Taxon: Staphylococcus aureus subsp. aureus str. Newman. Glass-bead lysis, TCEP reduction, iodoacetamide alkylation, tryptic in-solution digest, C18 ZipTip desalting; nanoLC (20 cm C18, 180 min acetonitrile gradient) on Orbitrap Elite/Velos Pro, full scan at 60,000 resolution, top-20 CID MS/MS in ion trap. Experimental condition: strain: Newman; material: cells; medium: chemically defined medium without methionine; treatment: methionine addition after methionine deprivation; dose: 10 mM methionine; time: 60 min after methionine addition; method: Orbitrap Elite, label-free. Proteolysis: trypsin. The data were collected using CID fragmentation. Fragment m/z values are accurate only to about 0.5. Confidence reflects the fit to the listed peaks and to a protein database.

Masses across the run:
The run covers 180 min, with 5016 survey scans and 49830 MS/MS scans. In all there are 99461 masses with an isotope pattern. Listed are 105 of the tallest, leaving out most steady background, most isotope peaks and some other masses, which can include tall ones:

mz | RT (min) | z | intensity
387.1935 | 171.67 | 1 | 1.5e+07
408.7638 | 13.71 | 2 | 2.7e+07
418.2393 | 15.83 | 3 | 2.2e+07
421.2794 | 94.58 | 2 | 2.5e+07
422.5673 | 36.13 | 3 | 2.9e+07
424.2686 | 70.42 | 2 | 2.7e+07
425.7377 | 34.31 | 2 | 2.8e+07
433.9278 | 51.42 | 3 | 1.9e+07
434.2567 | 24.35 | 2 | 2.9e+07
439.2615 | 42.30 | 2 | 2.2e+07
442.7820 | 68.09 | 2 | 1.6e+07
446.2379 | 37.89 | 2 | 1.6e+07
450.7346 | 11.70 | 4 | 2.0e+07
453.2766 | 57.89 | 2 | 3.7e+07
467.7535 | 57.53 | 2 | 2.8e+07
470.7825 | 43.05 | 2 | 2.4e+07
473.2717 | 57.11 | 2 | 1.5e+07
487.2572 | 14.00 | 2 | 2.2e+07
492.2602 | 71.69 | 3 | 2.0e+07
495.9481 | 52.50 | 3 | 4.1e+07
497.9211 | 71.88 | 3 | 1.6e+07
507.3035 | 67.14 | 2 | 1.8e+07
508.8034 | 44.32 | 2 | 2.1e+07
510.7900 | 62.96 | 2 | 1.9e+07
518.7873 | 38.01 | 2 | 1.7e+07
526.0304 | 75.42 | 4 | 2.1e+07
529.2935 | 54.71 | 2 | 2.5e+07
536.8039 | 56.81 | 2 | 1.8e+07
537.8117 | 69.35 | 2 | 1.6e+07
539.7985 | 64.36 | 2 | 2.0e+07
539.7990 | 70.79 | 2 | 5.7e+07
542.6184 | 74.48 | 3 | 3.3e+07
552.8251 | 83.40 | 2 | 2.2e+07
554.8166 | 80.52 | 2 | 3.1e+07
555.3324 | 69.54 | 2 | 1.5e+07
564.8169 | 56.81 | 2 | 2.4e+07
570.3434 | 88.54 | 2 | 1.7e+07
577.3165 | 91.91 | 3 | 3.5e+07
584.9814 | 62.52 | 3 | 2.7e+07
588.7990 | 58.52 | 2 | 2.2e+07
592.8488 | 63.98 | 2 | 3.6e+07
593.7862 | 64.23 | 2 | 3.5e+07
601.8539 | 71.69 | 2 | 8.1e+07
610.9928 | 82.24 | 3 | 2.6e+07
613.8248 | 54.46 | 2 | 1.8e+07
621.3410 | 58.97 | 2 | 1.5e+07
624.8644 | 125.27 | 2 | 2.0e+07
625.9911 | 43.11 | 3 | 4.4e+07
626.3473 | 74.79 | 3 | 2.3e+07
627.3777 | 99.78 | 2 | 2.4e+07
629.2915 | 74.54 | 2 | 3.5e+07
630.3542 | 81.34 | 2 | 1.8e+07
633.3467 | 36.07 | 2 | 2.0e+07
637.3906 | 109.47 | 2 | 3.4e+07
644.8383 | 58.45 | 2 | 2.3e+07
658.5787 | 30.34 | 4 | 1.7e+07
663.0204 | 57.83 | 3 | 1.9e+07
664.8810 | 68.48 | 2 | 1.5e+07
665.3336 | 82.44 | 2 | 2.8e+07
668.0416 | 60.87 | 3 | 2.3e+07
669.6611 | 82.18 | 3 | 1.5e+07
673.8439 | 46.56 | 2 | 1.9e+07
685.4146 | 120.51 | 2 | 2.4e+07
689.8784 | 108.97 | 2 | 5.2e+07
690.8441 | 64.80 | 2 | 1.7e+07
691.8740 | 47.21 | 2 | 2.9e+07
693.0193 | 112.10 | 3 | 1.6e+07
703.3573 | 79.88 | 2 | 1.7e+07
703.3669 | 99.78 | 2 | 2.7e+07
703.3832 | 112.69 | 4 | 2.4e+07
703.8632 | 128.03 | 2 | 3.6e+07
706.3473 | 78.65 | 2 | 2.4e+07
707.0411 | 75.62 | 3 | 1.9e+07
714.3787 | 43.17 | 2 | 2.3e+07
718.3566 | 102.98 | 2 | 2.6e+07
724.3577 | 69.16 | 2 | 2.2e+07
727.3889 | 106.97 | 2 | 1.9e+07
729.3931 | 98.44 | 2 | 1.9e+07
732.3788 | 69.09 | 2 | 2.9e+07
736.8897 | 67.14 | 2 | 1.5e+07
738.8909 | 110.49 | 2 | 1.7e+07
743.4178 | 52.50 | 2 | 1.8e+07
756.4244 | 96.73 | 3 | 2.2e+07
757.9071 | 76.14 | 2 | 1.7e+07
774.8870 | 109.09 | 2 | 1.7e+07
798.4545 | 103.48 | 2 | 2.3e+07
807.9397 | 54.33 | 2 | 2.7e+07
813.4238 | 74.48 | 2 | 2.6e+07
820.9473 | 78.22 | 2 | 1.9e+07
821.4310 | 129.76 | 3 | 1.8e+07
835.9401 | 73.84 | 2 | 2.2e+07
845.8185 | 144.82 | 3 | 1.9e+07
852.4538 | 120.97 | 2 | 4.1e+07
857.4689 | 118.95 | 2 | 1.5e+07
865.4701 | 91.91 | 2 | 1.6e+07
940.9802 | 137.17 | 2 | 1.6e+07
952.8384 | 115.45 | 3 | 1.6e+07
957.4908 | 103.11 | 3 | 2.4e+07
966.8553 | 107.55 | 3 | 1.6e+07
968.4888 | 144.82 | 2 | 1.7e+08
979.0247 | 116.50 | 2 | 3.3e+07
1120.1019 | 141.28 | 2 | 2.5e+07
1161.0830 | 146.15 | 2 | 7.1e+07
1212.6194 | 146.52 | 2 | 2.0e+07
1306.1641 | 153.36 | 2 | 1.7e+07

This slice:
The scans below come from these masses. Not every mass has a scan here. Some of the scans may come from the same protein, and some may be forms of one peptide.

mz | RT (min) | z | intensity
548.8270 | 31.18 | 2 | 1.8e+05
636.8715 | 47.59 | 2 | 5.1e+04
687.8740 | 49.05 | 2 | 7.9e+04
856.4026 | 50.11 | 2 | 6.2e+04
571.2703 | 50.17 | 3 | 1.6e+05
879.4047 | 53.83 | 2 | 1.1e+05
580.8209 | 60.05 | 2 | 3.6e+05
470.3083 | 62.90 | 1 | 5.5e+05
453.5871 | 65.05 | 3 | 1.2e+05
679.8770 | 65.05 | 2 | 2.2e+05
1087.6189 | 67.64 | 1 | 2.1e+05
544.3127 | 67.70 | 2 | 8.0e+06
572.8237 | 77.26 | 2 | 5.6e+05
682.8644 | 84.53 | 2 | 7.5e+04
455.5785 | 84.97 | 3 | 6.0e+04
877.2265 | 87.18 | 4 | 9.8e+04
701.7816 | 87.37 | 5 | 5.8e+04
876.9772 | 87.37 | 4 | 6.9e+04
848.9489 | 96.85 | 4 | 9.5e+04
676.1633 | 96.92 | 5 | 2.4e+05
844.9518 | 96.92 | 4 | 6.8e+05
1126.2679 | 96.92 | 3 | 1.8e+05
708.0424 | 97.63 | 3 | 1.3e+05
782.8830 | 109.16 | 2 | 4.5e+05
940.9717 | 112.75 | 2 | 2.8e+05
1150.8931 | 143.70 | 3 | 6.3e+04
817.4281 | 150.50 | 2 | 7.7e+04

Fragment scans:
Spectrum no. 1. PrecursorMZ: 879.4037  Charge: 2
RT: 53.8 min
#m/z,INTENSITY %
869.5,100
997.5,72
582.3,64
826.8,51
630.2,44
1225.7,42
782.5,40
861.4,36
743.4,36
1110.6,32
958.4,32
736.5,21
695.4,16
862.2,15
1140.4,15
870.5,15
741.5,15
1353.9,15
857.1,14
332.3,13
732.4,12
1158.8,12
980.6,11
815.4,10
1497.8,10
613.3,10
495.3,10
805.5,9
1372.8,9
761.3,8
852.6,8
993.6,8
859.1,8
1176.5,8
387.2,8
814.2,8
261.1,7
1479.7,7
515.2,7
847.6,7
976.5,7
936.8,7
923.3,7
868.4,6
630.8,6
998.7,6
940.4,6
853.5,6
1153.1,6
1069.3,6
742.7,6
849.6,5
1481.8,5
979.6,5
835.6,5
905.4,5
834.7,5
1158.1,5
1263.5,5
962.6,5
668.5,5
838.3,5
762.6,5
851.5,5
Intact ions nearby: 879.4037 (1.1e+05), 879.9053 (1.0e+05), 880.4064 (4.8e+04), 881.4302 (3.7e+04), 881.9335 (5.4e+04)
Assigned peaks: y3 261.1; y4 332.3; b3-18 387.2; y5 495.3; b4-18 515.2; y6 582.3; y12^2+ 613.3; b5-18 630.2; y13-18^2+ 668.5; y7 695.4; y14-18^2+ 732.4; y14^2+ 741.5; b6-18 743.4; b6 761.3; y8 782.5; y9-18 851.5; y9-17 852.6; y9-17 isotope 853.5; a7 861.4; y9 869.5; b8-18 958.4; b8 976.5; y10-18 979.6; y10-17 980.6; y10 997.5; y10 isotope 998.7; y11 1110.6; b10 1176.5; y12 1225.7; b11 1263.5; y13 1353.9; b13-18 1479.7; y14 1481.8; b13 1497.8
Top candidate: EM[+15.9949]QQDLQSSISYAGGK
Certainty: 0.99
Source protein: GMP reductase (guaC, A6QGN9)

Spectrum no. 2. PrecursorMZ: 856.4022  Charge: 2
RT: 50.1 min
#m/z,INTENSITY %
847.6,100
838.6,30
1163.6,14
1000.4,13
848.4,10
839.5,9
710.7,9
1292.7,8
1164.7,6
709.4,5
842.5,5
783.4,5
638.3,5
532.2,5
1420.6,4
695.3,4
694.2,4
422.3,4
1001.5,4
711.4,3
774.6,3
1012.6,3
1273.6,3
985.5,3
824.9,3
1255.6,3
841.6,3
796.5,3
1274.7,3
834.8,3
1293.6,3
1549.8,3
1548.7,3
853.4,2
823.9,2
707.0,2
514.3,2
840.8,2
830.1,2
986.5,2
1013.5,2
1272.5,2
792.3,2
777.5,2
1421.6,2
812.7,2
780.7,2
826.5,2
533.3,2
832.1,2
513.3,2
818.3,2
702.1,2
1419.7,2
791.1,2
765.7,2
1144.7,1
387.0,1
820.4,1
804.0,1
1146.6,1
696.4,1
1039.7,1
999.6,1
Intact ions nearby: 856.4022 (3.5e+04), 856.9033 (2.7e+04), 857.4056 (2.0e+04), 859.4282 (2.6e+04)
Assigned peaks: y3 422.3; b4-17 532.2; y5 638.3; b5-17 695.3; b5-17 isotope 696.4; y6 709.4; y7 796.5; b6-18 841.6; b6-17 842.5; parent-18^2+ 847.6; y8 853.4; b8-18 985.5; y9 1000.4; y9 isotope 1001.5; y10 1163.6; y10 isotope 1164.7; b11-17 1273.6; y11 1292.7; y11 isotope 1293.6; b12-18 1419.7; b13-17 1548.7; b13-17 isotope 1549.8
Top candidate: QYKEYFGSASEFQK
Certainty: 0.99
Source protein: GMP reductase (guaC, A6QGN9)

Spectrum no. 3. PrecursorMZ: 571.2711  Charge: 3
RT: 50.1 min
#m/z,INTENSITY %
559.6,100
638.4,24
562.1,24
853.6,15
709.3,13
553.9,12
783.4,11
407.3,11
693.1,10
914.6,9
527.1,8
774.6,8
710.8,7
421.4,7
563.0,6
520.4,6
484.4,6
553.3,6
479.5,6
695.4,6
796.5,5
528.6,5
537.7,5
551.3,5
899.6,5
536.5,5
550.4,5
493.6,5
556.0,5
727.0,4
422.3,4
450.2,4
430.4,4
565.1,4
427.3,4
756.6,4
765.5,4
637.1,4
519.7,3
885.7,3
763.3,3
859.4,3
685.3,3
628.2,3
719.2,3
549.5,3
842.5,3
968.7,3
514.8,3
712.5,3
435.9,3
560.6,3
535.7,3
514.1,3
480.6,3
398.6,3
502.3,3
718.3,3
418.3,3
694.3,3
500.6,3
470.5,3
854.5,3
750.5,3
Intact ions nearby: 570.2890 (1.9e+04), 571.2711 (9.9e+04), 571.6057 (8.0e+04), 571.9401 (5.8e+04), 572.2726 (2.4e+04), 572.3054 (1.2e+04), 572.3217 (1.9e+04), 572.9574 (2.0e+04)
Same neutral mass as scan 2, at another charge and at about the same time. Shared peaks include scan 2's y5, y6, y7 and y8.
Assigned peaks: b4 549.5; y4 551.3; y5 638.4; y6 709.3; b5 712.5; b13^2+ or y13-18^2+ 783.4; y7 796.5; y8 853.6; y8 isotope 854.5; b6 859.4
Top candidate: QYKEYFGSASEFQK
Certainty: 0.99
Source protein: GMP reductase (guaC, A6QGN9)

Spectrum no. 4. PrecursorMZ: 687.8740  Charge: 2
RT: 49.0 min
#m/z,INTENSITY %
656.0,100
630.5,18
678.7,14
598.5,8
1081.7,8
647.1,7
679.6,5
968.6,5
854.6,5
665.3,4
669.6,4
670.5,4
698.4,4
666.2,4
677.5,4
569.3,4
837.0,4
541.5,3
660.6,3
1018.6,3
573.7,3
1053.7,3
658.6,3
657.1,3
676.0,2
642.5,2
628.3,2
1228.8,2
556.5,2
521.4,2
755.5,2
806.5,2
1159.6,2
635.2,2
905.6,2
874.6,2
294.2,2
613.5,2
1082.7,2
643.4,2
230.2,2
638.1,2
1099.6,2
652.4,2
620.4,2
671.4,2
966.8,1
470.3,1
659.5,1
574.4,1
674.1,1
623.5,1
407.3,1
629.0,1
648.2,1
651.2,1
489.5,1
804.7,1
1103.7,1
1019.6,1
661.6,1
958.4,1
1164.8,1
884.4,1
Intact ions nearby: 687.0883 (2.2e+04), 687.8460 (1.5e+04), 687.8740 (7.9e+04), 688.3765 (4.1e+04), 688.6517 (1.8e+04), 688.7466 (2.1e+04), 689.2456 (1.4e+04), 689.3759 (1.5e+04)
Assigned peaks: y3 407.3; y4 521.4; b5 569.3; y5 620.4; y11^2+ 630.5; y6 677.5; parent-18^2+ 678.7; b6 698.4; b7 755.5; y7 806.5; b8 854.6; b9 968.6; a10 1053.7; b10 1081.7; b10 isotope 1082.7; b11 1228.8
Top candidate: DRVVVEGVNIM[+15.9949]K
Certainty: 0.99
Source protein: Large ribosomal subunit protein uL24 (rplX, A6QJ81)

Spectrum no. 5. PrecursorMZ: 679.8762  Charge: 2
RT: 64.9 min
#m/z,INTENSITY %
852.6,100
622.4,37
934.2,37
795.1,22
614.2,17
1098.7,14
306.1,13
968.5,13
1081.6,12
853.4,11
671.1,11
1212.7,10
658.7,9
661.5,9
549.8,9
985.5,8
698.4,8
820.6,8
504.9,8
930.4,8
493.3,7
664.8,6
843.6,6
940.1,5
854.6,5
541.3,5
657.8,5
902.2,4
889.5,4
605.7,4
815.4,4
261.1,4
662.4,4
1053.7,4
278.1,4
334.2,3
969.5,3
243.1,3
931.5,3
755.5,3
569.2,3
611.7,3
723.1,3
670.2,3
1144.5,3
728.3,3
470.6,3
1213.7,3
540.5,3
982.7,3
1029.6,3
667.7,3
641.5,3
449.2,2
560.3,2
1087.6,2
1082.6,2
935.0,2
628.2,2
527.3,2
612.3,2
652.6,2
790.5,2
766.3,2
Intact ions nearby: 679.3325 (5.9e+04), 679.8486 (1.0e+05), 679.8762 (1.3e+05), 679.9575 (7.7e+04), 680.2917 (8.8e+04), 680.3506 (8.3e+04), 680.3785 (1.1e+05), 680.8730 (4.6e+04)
Relative to scan 4, this peptide measures about 16.00 Da lighter. Recurring here: that scan's b5, b6, b7, b9 and b10. Moved by the same mass, divided by the ion's charge: that scan's b11 to 1212.7, y6 to 661.5, y7 to 790.5, y11^2+ to 622.4.
Assigned peaks: y2-17 261.1; y2 278.1; b5 569.2; y11^2+ 622.4; y6 661.5; y6 isotope 662.4; parent-18^2+ 671.1; b6 698.4; b7 755.5; y7 790.5; y8 889.5; b9 968.5; b9 isotope 969.5; b10 1081.6; b10 isotope 1082.6; y10 1087.6; b11 1212.7; b11 isotope 1213.7
Top candidate: DRVVVEGVNIMK
Certainty: 0.99
Source protein: Large ribosomal subunit protein uL24 (rplX, A6QJ81)

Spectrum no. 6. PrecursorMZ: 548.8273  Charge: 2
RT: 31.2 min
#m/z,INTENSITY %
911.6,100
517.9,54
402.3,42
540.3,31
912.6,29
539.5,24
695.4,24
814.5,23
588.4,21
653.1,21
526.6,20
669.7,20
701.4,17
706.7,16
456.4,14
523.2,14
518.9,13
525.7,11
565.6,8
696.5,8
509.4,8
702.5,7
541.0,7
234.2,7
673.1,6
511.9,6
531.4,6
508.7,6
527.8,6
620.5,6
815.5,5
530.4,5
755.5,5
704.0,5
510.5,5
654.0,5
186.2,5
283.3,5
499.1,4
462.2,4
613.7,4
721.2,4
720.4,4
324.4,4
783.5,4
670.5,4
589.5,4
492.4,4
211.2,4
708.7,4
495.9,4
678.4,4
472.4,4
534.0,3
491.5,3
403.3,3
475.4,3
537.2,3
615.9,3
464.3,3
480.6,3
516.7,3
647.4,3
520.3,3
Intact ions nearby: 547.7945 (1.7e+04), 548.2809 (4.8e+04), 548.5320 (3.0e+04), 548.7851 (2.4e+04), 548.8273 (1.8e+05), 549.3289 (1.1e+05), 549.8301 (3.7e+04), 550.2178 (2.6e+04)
Assigned peaks: b2 283.3; y4 402.3; y4 isotope 403.3; y9^2+ 456.4; b4-17 492.4; b4 509.4; parent-18^2+ 540.3; y6 588.4; y6 isotope 589.5; b6-17 678.4; b6 695.4; b6 isotope 696.5; y7 701.4; y7 isotope 702.5; y8 814.5; y8 isotope 815.5; y9 911.6; y9 isotope 912.6
Top candidate: K[+57.0215]PLIADGGIR
Certainty: 0.50
Also possible: [+57.0215]-KPLIADGGIR, probability 0.35
These differ only in where the modification sits.
Source protein: GMP reductase (guaC, A6QGN9)

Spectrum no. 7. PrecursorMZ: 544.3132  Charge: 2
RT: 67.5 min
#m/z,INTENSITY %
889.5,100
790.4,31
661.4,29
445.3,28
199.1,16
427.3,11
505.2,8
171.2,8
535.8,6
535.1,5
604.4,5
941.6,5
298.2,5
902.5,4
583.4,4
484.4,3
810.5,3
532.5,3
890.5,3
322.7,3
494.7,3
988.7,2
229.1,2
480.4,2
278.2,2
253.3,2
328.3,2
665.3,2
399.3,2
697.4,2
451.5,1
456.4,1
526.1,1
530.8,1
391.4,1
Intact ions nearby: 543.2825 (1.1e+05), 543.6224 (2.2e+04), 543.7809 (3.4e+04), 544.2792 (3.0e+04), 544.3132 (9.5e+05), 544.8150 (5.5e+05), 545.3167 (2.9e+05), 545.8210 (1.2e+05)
Compared with scan 5, the neutral mass is about 271.13 Da lighter. Recurring here: scan 5's y2, y6, y7 and y8. Shifted by that mass: that scan's b5 to 298.2 (b3 here), b6 to 427.3 (b4 here), b7 to 484.4 (b5 here), b9 to 697.4 (b7 here), b10 to 810.5 (b8 here).
Assigned peaks: a2 171.2; b2 199.1; y2 278.2; b3 298.2; b4 427.3; y8^2+ 445.3; b5 484.4; y4 505.2; b6 583.4; y5 604.4; y6 661.4; b7 697.4; y7 790.4; b8 810.5; y8 889.5; y8 isotope 890.5; b9 941.6; y9 988.7
Top candidate: VVVEGVNIMK
Certainty: 0.99
Source protein: Large ribosomal subunit protein uL24 (rplX, A6QJ81)

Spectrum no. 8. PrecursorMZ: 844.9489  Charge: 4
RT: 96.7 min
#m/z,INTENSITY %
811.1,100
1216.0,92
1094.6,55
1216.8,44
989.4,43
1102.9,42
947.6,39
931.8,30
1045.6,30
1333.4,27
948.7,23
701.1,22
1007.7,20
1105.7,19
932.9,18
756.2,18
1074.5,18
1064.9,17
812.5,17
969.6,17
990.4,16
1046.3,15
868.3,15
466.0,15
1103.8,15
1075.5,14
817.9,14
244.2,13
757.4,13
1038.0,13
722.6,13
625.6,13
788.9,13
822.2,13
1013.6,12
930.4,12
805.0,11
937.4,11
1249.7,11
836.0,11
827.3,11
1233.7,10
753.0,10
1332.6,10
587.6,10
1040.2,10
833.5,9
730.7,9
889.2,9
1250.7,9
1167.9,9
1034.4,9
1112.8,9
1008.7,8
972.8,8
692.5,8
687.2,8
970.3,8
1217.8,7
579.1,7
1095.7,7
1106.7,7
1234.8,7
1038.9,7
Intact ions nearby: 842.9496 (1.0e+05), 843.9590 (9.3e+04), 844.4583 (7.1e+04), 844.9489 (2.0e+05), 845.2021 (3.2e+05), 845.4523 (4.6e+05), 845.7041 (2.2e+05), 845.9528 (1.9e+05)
Assigned peaks: y2 244.2; y16^3+ 579.1; b10^2+ 587.6; y11^2+ 625.6; b13^2+ 701.1; y14^2+ 753.0; b22^3+ 788.9; y23^3+ 811.1; y7 812.5; y15^2+ or b23^3+ 817.9; b15^2+ 822.2; b7 833.5; y16^2+ 868.3; b8-17 930.4; b17^2+ 937.4; b8 947.6; b8 isotope 948.7; b18^2+ 972.8; y18^2+ 989.4; y9 1013.6; y29^3+ 1038.0; y19^2+ 1045.6; b20^2+ 1064.9; y20^2+ 1074.5; y10-18 or y21-17^2+ 1094.6; y21^2+ 1102.9; y10 1112.8; y23^2+ 1216.0; y11 1249.7; y11 isotope 1250.7; b25^2+ 1332.6
Top candidate: HQKPTQLNPEGGILETEAAIHVSNVQLLDPK
Certainty: 0.99
Source protein: Large ribosomal subunit protein uL24 (rplX, A6QJ81)

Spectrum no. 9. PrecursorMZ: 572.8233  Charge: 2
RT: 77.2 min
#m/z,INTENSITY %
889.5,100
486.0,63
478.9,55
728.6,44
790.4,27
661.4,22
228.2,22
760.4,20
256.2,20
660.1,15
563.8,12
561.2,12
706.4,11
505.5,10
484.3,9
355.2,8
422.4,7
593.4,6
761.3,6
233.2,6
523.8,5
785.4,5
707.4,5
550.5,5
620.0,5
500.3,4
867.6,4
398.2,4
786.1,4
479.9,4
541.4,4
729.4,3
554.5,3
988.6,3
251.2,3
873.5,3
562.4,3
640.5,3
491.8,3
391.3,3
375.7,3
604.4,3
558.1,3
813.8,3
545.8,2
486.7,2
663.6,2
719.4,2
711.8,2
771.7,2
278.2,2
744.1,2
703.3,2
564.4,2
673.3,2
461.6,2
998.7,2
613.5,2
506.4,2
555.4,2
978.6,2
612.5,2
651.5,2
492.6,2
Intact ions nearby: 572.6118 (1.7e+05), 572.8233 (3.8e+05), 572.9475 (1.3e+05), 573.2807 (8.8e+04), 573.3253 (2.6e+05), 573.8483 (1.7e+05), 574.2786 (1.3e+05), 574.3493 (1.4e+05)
Relative to scan 7, the neutral mass is about 57.02 Da heavier. Recurring here: scan 7's y2, y5, y6, y7, y8 and y9. Moved by the same mass: that scan's b2 to 256.2, b3 to 355.2, b4 to 484.3, b5 to 541.4, b6 to 640.5.
Assigned peaks: a2 228.2; b2 256.2; y2 278.2; b3 355.2; y3 391.3; b4 484.3; y9-18^2+ 486.0; b5 541.4; parent-18^2+ 563.8; y5 604.4; b6 640.5; y6 661.4; y7 790.4; b8 867.6; y8 889.5; y9 988.6
Top candidate: [+57.0215]-VVVEGVNIMK
Certainty: 0.85
Also possible: none of these, probability 0.15
Source protein: Large ribosomal subunit protein uL24 (rplX, A6QJ81)

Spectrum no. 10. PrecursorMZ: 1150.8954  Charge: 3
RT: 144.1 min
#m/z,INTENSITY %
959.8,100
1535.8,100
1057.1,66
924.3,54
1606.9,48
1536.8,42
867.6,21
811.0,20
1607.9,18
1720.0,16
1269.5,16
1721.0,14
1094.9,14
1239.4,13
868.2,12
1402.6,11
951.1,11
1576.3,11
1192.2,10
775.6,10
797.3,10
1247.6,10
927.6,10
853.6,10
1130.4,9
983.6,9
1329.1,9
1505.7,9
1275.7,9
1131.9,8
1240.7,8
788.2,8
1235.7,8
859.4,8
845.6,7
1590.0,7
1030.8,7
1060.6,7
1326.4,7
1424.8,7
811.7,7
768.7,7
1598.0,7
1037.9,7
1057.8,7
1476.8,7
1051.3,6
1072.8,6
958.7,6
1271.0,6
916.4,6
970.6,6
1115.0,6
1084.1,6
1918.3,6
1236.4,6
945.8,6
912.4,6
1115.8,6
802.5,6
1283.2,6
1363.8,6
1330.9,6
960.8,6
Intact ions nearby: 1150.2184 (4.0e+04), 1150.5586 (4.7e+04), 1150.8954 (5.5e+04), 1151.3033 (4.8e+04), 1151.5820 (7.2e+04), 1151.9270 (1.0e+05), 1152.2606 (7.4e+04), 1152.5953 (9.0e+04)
Assigned peaks: none made
Top candidate: unidentified

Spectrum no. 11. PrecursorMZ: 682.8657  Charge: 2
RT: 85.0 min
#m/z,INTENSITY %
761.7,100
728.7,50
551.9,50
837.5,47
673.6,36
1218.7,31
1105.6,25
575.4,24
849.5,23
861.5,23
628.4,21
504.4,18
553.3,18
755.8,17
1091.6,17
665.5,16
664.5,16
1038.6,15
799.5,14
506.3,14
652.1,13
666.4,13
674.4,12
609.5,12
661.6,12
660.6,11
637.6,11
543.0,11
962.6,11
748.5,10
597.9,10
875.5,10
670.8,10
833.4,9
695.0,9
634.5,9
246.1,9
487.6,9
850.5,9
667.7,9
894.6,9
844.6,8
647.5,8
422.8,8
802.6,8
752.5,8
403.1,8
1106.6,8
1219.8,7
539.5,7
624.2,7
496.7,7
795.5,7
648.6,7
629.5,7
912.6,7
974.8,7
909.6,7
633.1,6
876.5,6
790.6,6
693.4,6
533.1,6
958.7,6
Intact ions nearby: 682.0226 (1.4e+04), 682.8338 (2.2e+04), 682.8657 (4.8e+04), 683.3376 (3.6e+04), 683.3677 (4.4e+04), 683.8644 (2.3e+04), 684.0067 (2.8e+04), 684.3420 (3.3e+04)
Assigned peaks: y8^2+ 487.6; y4 504.4; y9^2+ 551.9; y10^2+ 609.5; parent-18^2+ 673.6; b6 748.5; y7 844.6; b7 861.5; b8 958.7; b9 1105.6; b9 isotope 1106.6; b10 1218.7; b10 isotope 1219.8
Top candidate: FDEEARIPFIK
Certainty: 0.99
Source protein: GMP reductase (guaC, A6QGN9)

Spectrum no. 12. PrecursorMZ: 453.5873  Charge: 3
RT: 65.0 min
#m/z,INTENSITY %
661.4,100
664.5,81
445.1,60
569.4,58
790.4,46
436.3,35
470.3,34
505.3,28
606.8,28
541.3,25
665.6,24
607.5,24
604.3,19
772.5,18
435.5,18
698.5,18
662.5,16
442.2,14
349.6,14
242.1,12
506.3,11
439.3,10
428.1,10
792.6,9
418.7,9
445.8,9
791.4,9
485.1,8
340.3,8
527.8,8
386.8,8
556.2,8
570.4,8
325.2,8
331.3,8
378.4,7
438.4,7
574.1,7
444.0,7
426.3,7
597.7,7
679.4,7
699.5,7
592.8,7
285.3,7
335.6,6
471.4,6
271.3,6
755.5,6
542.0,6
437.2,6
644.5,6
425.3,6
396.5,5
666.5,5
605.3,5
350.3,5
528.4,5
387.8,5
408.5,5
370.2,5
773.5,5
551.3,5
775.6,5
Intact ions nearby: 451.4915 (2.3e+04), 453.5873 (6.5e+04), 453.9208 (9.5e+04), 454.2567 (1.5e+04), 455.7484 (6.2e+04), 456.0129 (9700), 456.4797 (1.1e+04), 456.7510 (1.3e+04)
The same neutral mass as scan 5, in a different charge state and at about the same time. The peaks in common include scan 5's b5, b6, b7, y6 and y7.
Assigned peaks: y6^2+ 331.3; b6^2+ 349.6; b8^2+ 428.1; y8-18^2+ 436.3; a4 442.2; y8^2+ 445.1; b4 470.3; b4 isotope 471.4; b9^2+ 485.1; y4 505.3; y4 isotope 506.3; b10^2+ or a5 541.3; b5-18 551.3; b5 569.4; b5 isotope 570.4; y5 604.3; y5 isotope 605.3; b11^2+ 606.8; y6 661.4; y6 isotope 662.5; b6 698.5; b6 isotope 699.5; b7 755.5; y7 790.4; y7 isotope 791.4
Top candidate: DRVVVEGVNIMK
Certainty: 0.99
Source protein: Large ribosomal subunit protein uL24 (rplX, A6QJ81)

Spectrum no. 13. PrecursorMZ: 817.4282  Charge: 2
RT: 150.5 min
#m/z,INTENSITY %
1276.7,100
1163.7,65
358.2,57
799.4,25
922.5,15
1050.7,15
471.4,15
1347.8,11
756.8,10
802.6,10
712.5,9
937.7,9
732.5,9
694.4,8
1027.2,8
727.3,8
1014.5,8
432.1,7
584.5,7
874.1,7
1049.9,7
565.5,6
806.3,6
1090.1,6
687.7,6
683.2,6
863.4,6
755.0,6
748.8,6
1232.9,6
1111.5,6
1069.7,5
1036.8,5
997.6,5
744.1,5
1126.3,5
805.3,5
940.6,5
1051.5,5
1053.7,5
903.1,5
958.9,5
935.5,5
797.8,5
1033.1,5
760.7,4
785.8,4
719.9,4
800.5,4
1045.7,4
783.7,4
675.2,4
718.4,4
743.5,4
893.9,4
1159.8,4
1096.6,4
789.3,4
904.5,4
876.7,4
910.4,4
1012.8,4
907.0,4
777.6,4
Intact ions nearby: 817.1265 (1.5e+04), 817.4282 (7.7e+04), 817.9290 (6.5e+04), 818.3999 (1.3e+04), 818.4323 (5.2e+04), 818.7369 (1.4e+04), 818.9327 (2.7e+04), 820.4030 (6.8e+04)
Assigned peaks: y3 358.2; y4 471.4; y5 584.5; b5 694.4; y6 712.5; b7-18 904.5; b7 922.5; y8 940.6; b8 1050.7; b8 isotope 1051.5; y9 1069.7; b9 1163.7; y10 1232.9; b10 1276.7; y11 1347.8
Top candidate: [+26.0157]-IFDYEDIQLIPNK
Certainty: 0.90
Source protein: GMP reductase (guaC, A6QGN9)

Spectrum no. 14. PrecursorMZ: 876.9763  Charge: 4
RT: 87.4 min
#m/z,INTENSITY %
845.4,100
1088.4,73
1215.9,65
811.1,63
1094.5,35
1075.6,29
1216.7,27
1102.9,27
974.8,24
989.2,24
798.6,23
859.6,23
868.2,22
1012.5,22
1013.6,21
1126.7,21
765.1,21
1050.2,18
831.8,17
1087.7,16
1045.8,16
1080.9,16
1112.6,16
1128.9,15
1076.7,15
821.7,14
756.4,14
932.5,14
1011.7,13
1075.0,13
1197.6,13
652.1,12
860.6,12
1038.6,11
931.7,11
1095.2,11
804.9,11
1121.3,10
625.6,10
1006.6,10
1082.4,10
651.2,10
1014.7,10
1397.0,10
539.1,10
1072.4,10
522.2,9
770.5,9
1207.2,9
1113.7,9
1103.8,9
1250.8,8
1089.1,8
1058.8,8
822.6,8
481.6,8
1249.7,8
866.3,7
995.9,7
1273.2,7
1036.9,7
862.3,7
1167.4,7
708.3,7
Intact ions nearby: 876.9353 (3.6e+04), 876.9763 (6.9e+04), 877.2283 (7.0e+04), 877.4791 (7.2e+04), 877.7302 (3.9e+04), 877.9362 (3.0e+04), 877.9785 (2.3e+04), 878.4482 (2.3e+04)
Against scan 8, this peptide measures about 128.11 Da heavier. Recurring here: scan 8's y11, y11^2+, y16^2+, y18^2+, y19^2+, y21^2+, y23^2+ and y23^3+. Moved by the same mass, divided by the ion's charge: that scan's b8 to 1075.6 (b9 here), b10^2+ to 651.2 (b11^2+ here), b13^2+ to 765.1 (b14^2+ here), b20^2+ to 1128.9 (b21^2+ here), b25^2+ to 1397.0 (b26^2+ here).
Assigned peaks: b8^2+ 481.6; b4 522.2; y11^2+ 625.6; b11^2+ 651.2; b13^2+ 708.3; b14^2+ 765.1; b22^3+ 798.6; y23^3+ 811.1; b15^2+ 821.7; y16^2+ 868.2; y17^2+ 932.5; y18^2+ 989.2; y19^2+ 1045.8; b20^2+ 1072.4; b9 1075.6; b9 isotope 1076.7; b30^3+ 1088.4; y21^2+ 1102.9; y10 1112.6; y10 isotope 1113.7; b21^2+ 1128.9; y22^2+ 1167.4; b22^2+ 1197.6; y23^2+ 1215.9; y11 1249.7; b26^2+ 1397.0
Top candidate: KHQKPTQLNPEGGILETEAAIHVSNVQLLDPK
Certainty: 0.99
Source protein: Large ribosomal subunit protein uL24 (rplX, A6QJ81)

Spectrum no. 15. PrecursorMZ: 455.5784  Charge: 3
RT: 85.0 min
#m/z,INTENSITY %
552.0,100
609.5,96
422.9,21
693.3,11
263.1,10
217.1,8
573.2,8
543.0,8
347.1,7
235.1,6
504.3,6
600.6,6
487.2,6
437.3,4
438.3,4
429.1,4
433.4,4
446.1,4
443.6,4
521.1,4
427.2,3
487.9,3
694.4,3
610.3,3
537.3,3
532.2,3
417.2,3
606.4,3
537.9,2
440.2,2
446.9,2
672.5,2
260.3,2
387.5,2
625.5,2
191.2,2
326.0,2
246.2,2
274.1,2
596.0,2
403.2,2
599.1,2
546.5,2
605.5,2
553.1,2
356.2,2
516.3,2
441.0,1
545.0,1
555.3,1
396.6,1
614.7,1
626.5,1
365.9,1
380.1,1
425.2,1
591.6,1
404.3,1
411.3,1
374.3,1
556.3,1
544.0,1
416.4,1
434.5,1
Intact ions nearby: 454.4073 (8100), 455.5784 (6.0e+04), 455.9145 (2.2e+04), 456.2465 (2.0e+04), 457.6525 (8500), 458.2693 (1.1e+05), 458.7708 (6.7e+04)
The same neutral mass as scan 11, in a different charge state and at about the same time. Shared peaks include scan 11's y4, y9^2+ and y10^2+.
Assigned peaks: a2 235.1; y2 260.3; b2 263.1; y6^2+ 387.5; y7^2+ 422.9; y4 504.3; b4 521.1; y9^2+ 552.0; y10^2+ 609.5
Top candidate: FDEEARIPFIK
Certainty: 0.99
Source protein: GMP reductase (guaC, A6QGN9)

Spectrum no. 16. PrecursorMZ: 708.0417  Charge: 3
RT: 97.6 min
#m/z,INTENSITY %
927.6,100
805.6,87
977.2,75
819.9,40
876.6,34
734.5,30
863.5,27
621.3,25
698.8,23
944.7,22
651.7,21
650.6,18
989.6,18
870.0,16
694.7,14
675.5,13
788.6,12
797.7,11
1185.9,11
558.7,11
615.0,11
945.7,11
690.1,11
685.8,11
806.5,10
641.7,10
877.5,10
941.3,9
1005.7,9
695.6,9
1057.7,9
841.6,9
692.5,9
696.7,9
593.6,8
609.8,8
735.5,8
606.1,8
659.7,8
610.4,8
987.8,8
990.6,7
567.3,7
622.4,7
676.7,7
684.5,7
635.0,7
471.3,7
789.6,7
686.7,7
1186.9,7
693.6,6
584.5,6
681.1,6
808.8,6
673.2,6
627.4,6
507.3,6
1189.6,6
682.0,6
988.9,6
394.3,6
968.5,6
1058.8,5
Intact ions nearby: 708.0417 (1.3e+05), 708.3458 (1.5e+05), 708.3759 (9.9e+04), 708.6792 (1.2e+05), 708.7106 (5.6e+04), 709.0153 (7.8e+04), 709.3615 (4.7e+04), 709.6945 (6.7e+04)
Assigned peaks: y3 394.3; y4 507.3; b11^2+ 567.3; b12-18^2+ 615.0; y5 621.3; y5 isotope 622.4; b13-18^2+ 650.6; b13^2+ 659.7; y12^2+ 681.1; y6 734.5; y6 isotope 735.5; y15^2+ 788.6; y7 805.6; y7 isotope 806.5; y8 876.6; y8 isotope 877.5; y18^2+ 941.3; y9 989.6; y9 isotope 990.6
Top candidate: IKTGFGTGGWQLAALNIC[+57.0215]SK
Certainty: 0.99
Source protein: GMP reductase (guaC, A6QGN9)

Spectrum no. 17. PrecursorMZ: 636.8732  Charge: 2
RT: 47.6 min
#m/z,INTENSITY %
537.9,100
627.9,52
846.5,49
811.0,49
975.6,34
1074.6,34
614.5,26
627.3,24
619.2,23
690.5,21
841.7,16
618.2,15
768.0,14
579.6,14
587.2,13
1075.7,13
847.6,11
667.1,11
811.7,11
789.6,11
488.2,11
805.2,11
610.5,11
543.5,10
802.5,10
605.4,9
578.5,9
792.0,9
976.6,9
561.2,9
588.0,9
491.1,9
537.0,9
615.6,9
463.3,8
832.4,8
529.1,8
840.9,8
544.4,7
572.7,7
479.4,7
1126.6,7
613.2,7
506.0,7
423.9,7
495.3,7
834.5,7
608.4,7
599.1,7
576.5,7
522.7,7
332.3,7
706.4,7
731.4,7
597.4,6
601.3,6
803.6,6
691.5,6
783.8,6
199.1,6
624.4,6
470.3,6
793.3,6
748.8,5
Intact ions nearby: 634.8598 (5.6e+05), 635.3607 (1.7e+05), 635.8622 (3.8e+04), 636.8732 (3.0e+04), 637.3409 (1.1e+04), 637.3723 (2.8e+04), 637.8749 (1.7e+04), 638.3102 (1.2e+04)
Relative to scan 7, the neutral mass is about 185.12 Da heavier. Shared peaks include scan 7's b2. Moved by the same mass: that scan's b9 to 1126.6 (b10 here), y2 to 463.3 (y3 here), y4 to 690.5 (y5 here), y5 to 789.6 (y6 here), y6 to 846.5 (y7 here).
Assigned peaks: b2 199.1; y2 332.3; y7^2+ 423.9; y3 463.3; y8^2+ 488.2; y9^2+ 537.9; y4 576.5; y10-18^2+ 578.5; parent-18^2+ 627.9; y5 690.5; y5 isotope 691.5; y6 789.6; y7 846.5; y7 isotope 847.6; y8 975.6; y8 isotope 976.6; y9 1074.6; y9 isotope 1075.7; b10 1126.6
Top candidate: VVVEGVNIMK[+57.0215]K
Certainty: 0.85
Also possible: none of these, probability 0.15
Source protein: Large ribosomal subunit protein uL24 (rplX, A6QJ81)

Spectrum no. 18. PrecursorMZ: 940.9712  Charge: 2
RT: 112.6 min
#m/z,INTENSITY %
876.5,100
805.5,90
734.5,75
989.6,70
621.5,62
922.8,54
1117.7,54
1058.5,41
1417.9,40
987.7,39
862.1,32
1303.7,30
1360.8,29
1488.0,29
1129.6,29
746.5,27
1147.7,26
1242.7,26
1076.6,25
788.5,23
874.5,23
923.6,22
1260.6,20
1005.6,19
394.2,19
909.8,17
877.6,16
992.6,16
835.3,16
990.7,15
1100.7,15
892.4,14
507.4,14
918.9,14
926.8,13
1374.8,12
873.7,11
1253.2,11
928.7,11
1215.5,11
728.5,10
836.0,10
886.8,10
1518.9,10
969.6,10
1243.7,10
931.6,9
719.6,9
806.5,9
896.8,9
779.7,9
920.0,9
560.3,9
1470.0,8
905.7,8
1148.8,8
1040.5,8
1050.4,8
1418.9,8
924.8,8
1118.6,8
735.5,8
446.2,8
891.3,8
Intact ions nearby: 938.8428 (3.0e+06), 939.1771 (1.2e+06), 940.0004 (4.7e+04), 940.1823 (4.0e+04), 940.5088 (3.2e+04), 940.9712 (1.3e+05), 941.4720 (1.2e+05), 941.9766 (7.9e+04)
Compared with scan 16, the neutral mass is about 241.18 Da lighter. Recurring here: scan 16's y3, y4, y5, y6, y7, y8 and y9.
Assigned peaks: y3 394.2; b5-18 446.2; y4 507.4; b7-18 560.3; y5 621.5; y6 734.5; y6 isotope 735.5; y7-17 or y15^2+ 788.5; y7 805.5; y7 isotope 806.5; y16^2+ 862.1; b9-18 874.5; y8 876.5; y8 isotope 877.6; b9 892.4; y9 989.6; y9 isotope 990.7; b10 1005.6; b11-18 1058.5; b11 1076.6; y10 1117.7; y10 isotope 1118.6; b12-18 1129.6; b12 1147.7; b12 isotope 1148.8; b13-18 1242.7; b13 1260.6; y11 1303.7; y12 1360.8; b14 1374.8; y13 1417.9; y13 isotope 1418.9; b15 1488.0; y14 1518.9
Top candidate: TGFGTGGWQLAALNIC[+57.0215]SK
Certainty: 0.99
Source protein: GMP reductase (guaC, A6QGN9)

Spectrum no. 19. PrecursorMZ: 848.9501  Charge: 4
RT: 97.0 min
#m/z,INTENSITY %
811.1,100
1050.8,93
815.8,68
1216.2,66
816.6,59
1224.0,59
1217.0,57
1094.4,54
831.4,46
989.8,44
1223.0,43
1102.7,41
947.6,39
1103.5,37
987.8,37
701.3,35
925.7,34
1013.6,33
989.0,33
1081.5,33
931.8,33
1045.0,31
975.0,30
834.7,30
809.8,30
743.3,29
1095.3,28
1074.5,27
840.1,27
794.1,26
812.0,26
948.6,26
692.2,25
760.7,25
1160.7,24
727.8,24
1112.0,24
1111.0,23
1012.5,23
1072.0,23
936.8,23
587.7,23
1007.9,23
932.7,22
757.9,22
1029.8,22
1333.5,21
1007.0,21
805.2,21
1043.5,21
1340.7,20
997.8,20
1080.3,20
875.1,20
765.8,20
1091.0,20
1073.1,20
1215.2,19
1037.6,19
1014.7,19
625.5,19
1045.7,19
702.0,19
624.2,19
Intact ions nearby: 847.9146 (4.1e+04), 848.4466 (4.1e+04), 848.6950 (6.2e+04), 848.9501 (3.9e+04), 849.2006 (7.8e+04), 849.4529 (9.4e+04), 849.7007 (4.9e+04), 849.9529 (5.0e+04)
Assigned peaks: y11^2+ 625.5; b8 947.6; b8 isotope 948.6; b28^3+ 1012.5; y9 1013.6; y9 isotope 1014.7; b9-17 or y29^3+ 1043.5; y19^2+ 1045.7; b29^3+ 1050.8; y20^2+ 1074.5; y21^2+ 1102.7; y23^2+ 1224.0; b25^2+ 1340.7
Top candidate: HQKPTQLNP[+15.9949]EGGILETEAAIHVSNVQLLDPK
Certainty: 0.45
Also possible: HQKP[+15.9949]TQLNPEGGILETEAAIHVSNVQLLDPK, probability 0.10; H[+15.9949]QKPTQLNPEGGILETEAAIHVSNVQLLDPK, probability 0.05; HQKPTQLNPEGGILETEAAIH[+15.9949]VSNVQLLDPK, probability 0.05; none of these, probability 0.35
These differ only in where the modification sits.
Source protein: Large ribosomal subunit protein uL24 (rplX, A6QJ81), if the peptide is right

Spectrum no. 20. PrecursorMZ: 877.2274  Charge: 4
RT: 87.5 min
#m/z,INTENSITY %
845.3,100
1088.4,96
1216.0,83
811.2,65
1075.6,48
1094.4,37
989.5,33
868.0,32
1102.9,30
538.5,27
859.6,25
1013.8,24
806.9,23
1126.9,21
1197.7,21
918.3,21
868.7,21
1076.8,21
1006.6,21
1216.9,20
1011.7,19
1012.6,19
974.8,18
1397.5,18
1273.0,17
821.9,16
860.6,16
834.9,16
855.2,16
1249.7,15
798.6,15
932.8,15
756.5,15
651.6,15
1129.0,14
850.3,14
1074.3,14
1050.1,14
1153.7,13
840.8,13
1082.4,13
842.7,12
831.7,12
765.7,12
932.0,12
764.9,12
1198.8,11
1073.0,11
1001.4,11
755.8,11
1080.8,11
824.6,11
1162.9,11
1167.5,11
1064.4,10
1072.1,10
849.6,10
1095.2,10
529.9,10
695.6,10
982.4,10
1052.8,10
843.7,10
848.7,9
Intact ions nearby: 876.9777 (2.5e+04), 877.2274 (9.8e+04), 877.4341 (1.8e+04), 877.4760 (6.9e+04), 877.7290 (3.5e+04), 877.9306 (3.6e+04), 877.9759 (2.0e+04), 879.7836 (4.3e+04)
Assigned peaks: b9^2+ 538.5; b11^2+ 651.6; y23^3+ 811.2; y16^2+ 868.0; y17^2+ 932.8; y18^2+ 989.5; b18^2+ 1001.4; b20^2+ 1072.1; y20^2+ 1074.3; b9 1075.6; b30^3+ 1088.4; y21^2+ 1102.9; b21^2+ 1129.0; y23^2+ 1216.0; y11 1249.7; y24^2+ 1273.0
Top candidate: KHQKPTQLNPEGGILETEAAIHVSNVQLLDPK isolated at M+1
Certainty: 0.60
Also possible: none of these, probability 0.40
Source protein: Large ribosomal subunit protein uL24 (rplX, A6QJ81), if the peptide is right

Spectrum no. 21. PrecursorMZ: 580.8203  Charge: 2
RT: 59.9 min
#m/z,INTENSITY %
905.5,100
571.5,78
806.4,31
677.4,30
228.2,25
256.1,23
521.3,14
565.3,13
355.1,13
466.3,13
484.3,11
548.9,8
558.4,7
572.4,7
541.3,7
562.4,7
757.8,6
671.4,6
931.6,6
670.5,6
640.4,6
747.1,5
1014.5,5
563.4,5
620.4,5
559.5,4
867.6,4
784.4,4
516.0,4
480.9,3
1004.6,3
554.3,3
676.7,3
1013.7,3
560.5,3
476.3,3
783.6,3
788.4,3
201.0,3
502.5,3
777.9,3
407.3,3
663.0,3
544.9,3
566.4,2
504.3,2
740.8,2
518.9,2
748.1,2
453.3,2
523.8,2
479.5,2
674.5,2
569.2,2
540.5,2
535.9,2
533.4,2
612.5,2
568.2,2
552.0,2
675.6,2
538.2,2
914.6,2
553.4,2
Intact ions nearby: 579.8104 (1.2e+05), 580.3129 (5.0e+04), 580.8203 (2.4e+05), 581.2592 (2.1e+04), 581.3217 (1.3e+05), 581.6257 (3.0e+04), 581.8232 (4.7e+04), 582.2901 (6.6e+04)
Against scan 9, this peptide measures about 15.99 Da heavier. The peaks in common include scan 9's b2, b3, b4, b5, b6 and b8. Shifted by that mass: that scan's y3 to 407.3, y5 to 620.4, y6 to 677.4, y7 to 806.4, y8 to 905.5.
Assigned peaks: a2 228.2; b2 256.1; b3 355.1; y3 407.3; b4-18 466.3; b4 484.3; y4-17 504.3; y4 521.3; b5 541.3; parent-18^2+ 571.5; y5 620.4; b6 640.4; y6 677.4; y7-18 788.4; y7 806.4; b8 867.6; y8 905.5; y9 1004.6; b9 1014.5
Top candidate: [+57.0215]-VVVEGVNIM[+15.9949]K
Certainty: 0.85
Also possible: none of these, probability 0.15
Source protein: Large ribosomal subunit protein uL24 (rplX, A6QJ81)

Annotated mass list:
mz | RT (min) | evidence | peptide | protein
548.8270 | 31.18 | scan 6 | K[+57.0215]PLIADGGIR (site uncertain) | guaC
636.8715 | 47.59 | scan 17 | VVVEGVNIMK[+57.0215]K | rplX
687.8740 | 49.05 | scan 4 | DRVVVEGVNIM[+15.9949]K | rplX
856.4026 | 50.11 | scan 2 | QYKEYFGSASEFQK | guaC
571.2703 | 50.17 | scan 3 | QYKEYFGSASEFQK | guaC
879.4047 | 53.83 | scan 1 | EM[+15.9949]QQDLQSSISYAGGK | guaC
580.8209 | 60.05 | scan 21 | [+57.0215]-VVVEGVNIM[+15.9949]K | rplX
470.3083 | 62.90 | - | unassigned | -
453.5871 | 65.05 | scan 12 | DRVVVEGVNIMK | rplX
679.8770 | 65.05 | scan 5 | DRVVVEGVNIMK | rplX
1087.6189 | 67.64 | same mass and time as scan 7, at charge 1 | VVVEGVNIMK | rplX
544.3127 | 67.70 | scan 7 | VVVEGVNIMK | rplX
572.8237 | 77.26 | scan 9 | [+57.0215]-VVVEGVNIMK | rplX
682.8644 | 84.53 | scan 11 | FDEEARIPFIK | guaC
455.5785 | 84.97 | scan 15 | FDEEARIPFIK | guaC
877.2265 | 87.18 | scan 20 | KHQKPTQLNPEGGILETEAAIHVSNVQLLDPK isolated at M+1 (uncertain) | rplX, if the peptide is right
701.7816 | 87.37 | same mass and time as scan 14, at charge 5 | KHQKPTQLNPEGGILETEAAIHVSNVQLLDPK | rplX
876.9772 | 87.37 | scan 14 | KHQKPTQLNPEGGILETEAAIHVSNVQLLDPK | rplX
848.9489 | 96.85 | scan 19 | HQKPTQLNP[+15.9949]EGGILETEAAIHVSNVQLLDPK (only a guess) | rplX, if the peptide is right
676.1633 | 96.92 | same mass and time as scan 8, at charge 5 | HQKPTQLNPEGGILETEAAIHVSNVQLLDPK | rplX
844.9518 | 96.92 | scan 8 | HQKPTQLNPEGGILETEAAIHVSNVQLLDPK | rplX
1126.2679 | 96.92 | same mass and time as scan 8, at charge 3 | HQKPTQLNPEGGILETEAAIHVSNVQLLDPK | rplX
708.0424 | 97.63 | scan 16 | IKTGFGTGGWQLAALNIC[+57.0215]SK | guaC
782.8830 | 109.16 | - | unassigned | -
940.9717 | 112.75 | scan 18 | TGFGTGGWQLAALNIC[+57.0215]SK | guaC
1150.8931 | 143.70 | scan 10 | unassigned | -
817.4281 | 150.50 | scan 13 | [+26.0157]-IFDYEDIQLIPNK | guaC

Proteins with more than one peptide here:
- Scans 1, 2, 3, 6, 11, 13, 15, 16 and 18: 7 peptides of GMP reductase (guaC, A6QGN9). These scans cover residues 3-15, 68-78, 178-197, 201-210, 249-262 and 287-302 of its 325 residues.
- Scans 4, 5, 7, 8, 9, 12, 14, 17 and 21: 5 peptides of Large ribosomal subunit protein uL24 (rplX, A6QJ81). These scans cover residues 31-74 of its 105 residues. Scans 19 and 20 may belong here too.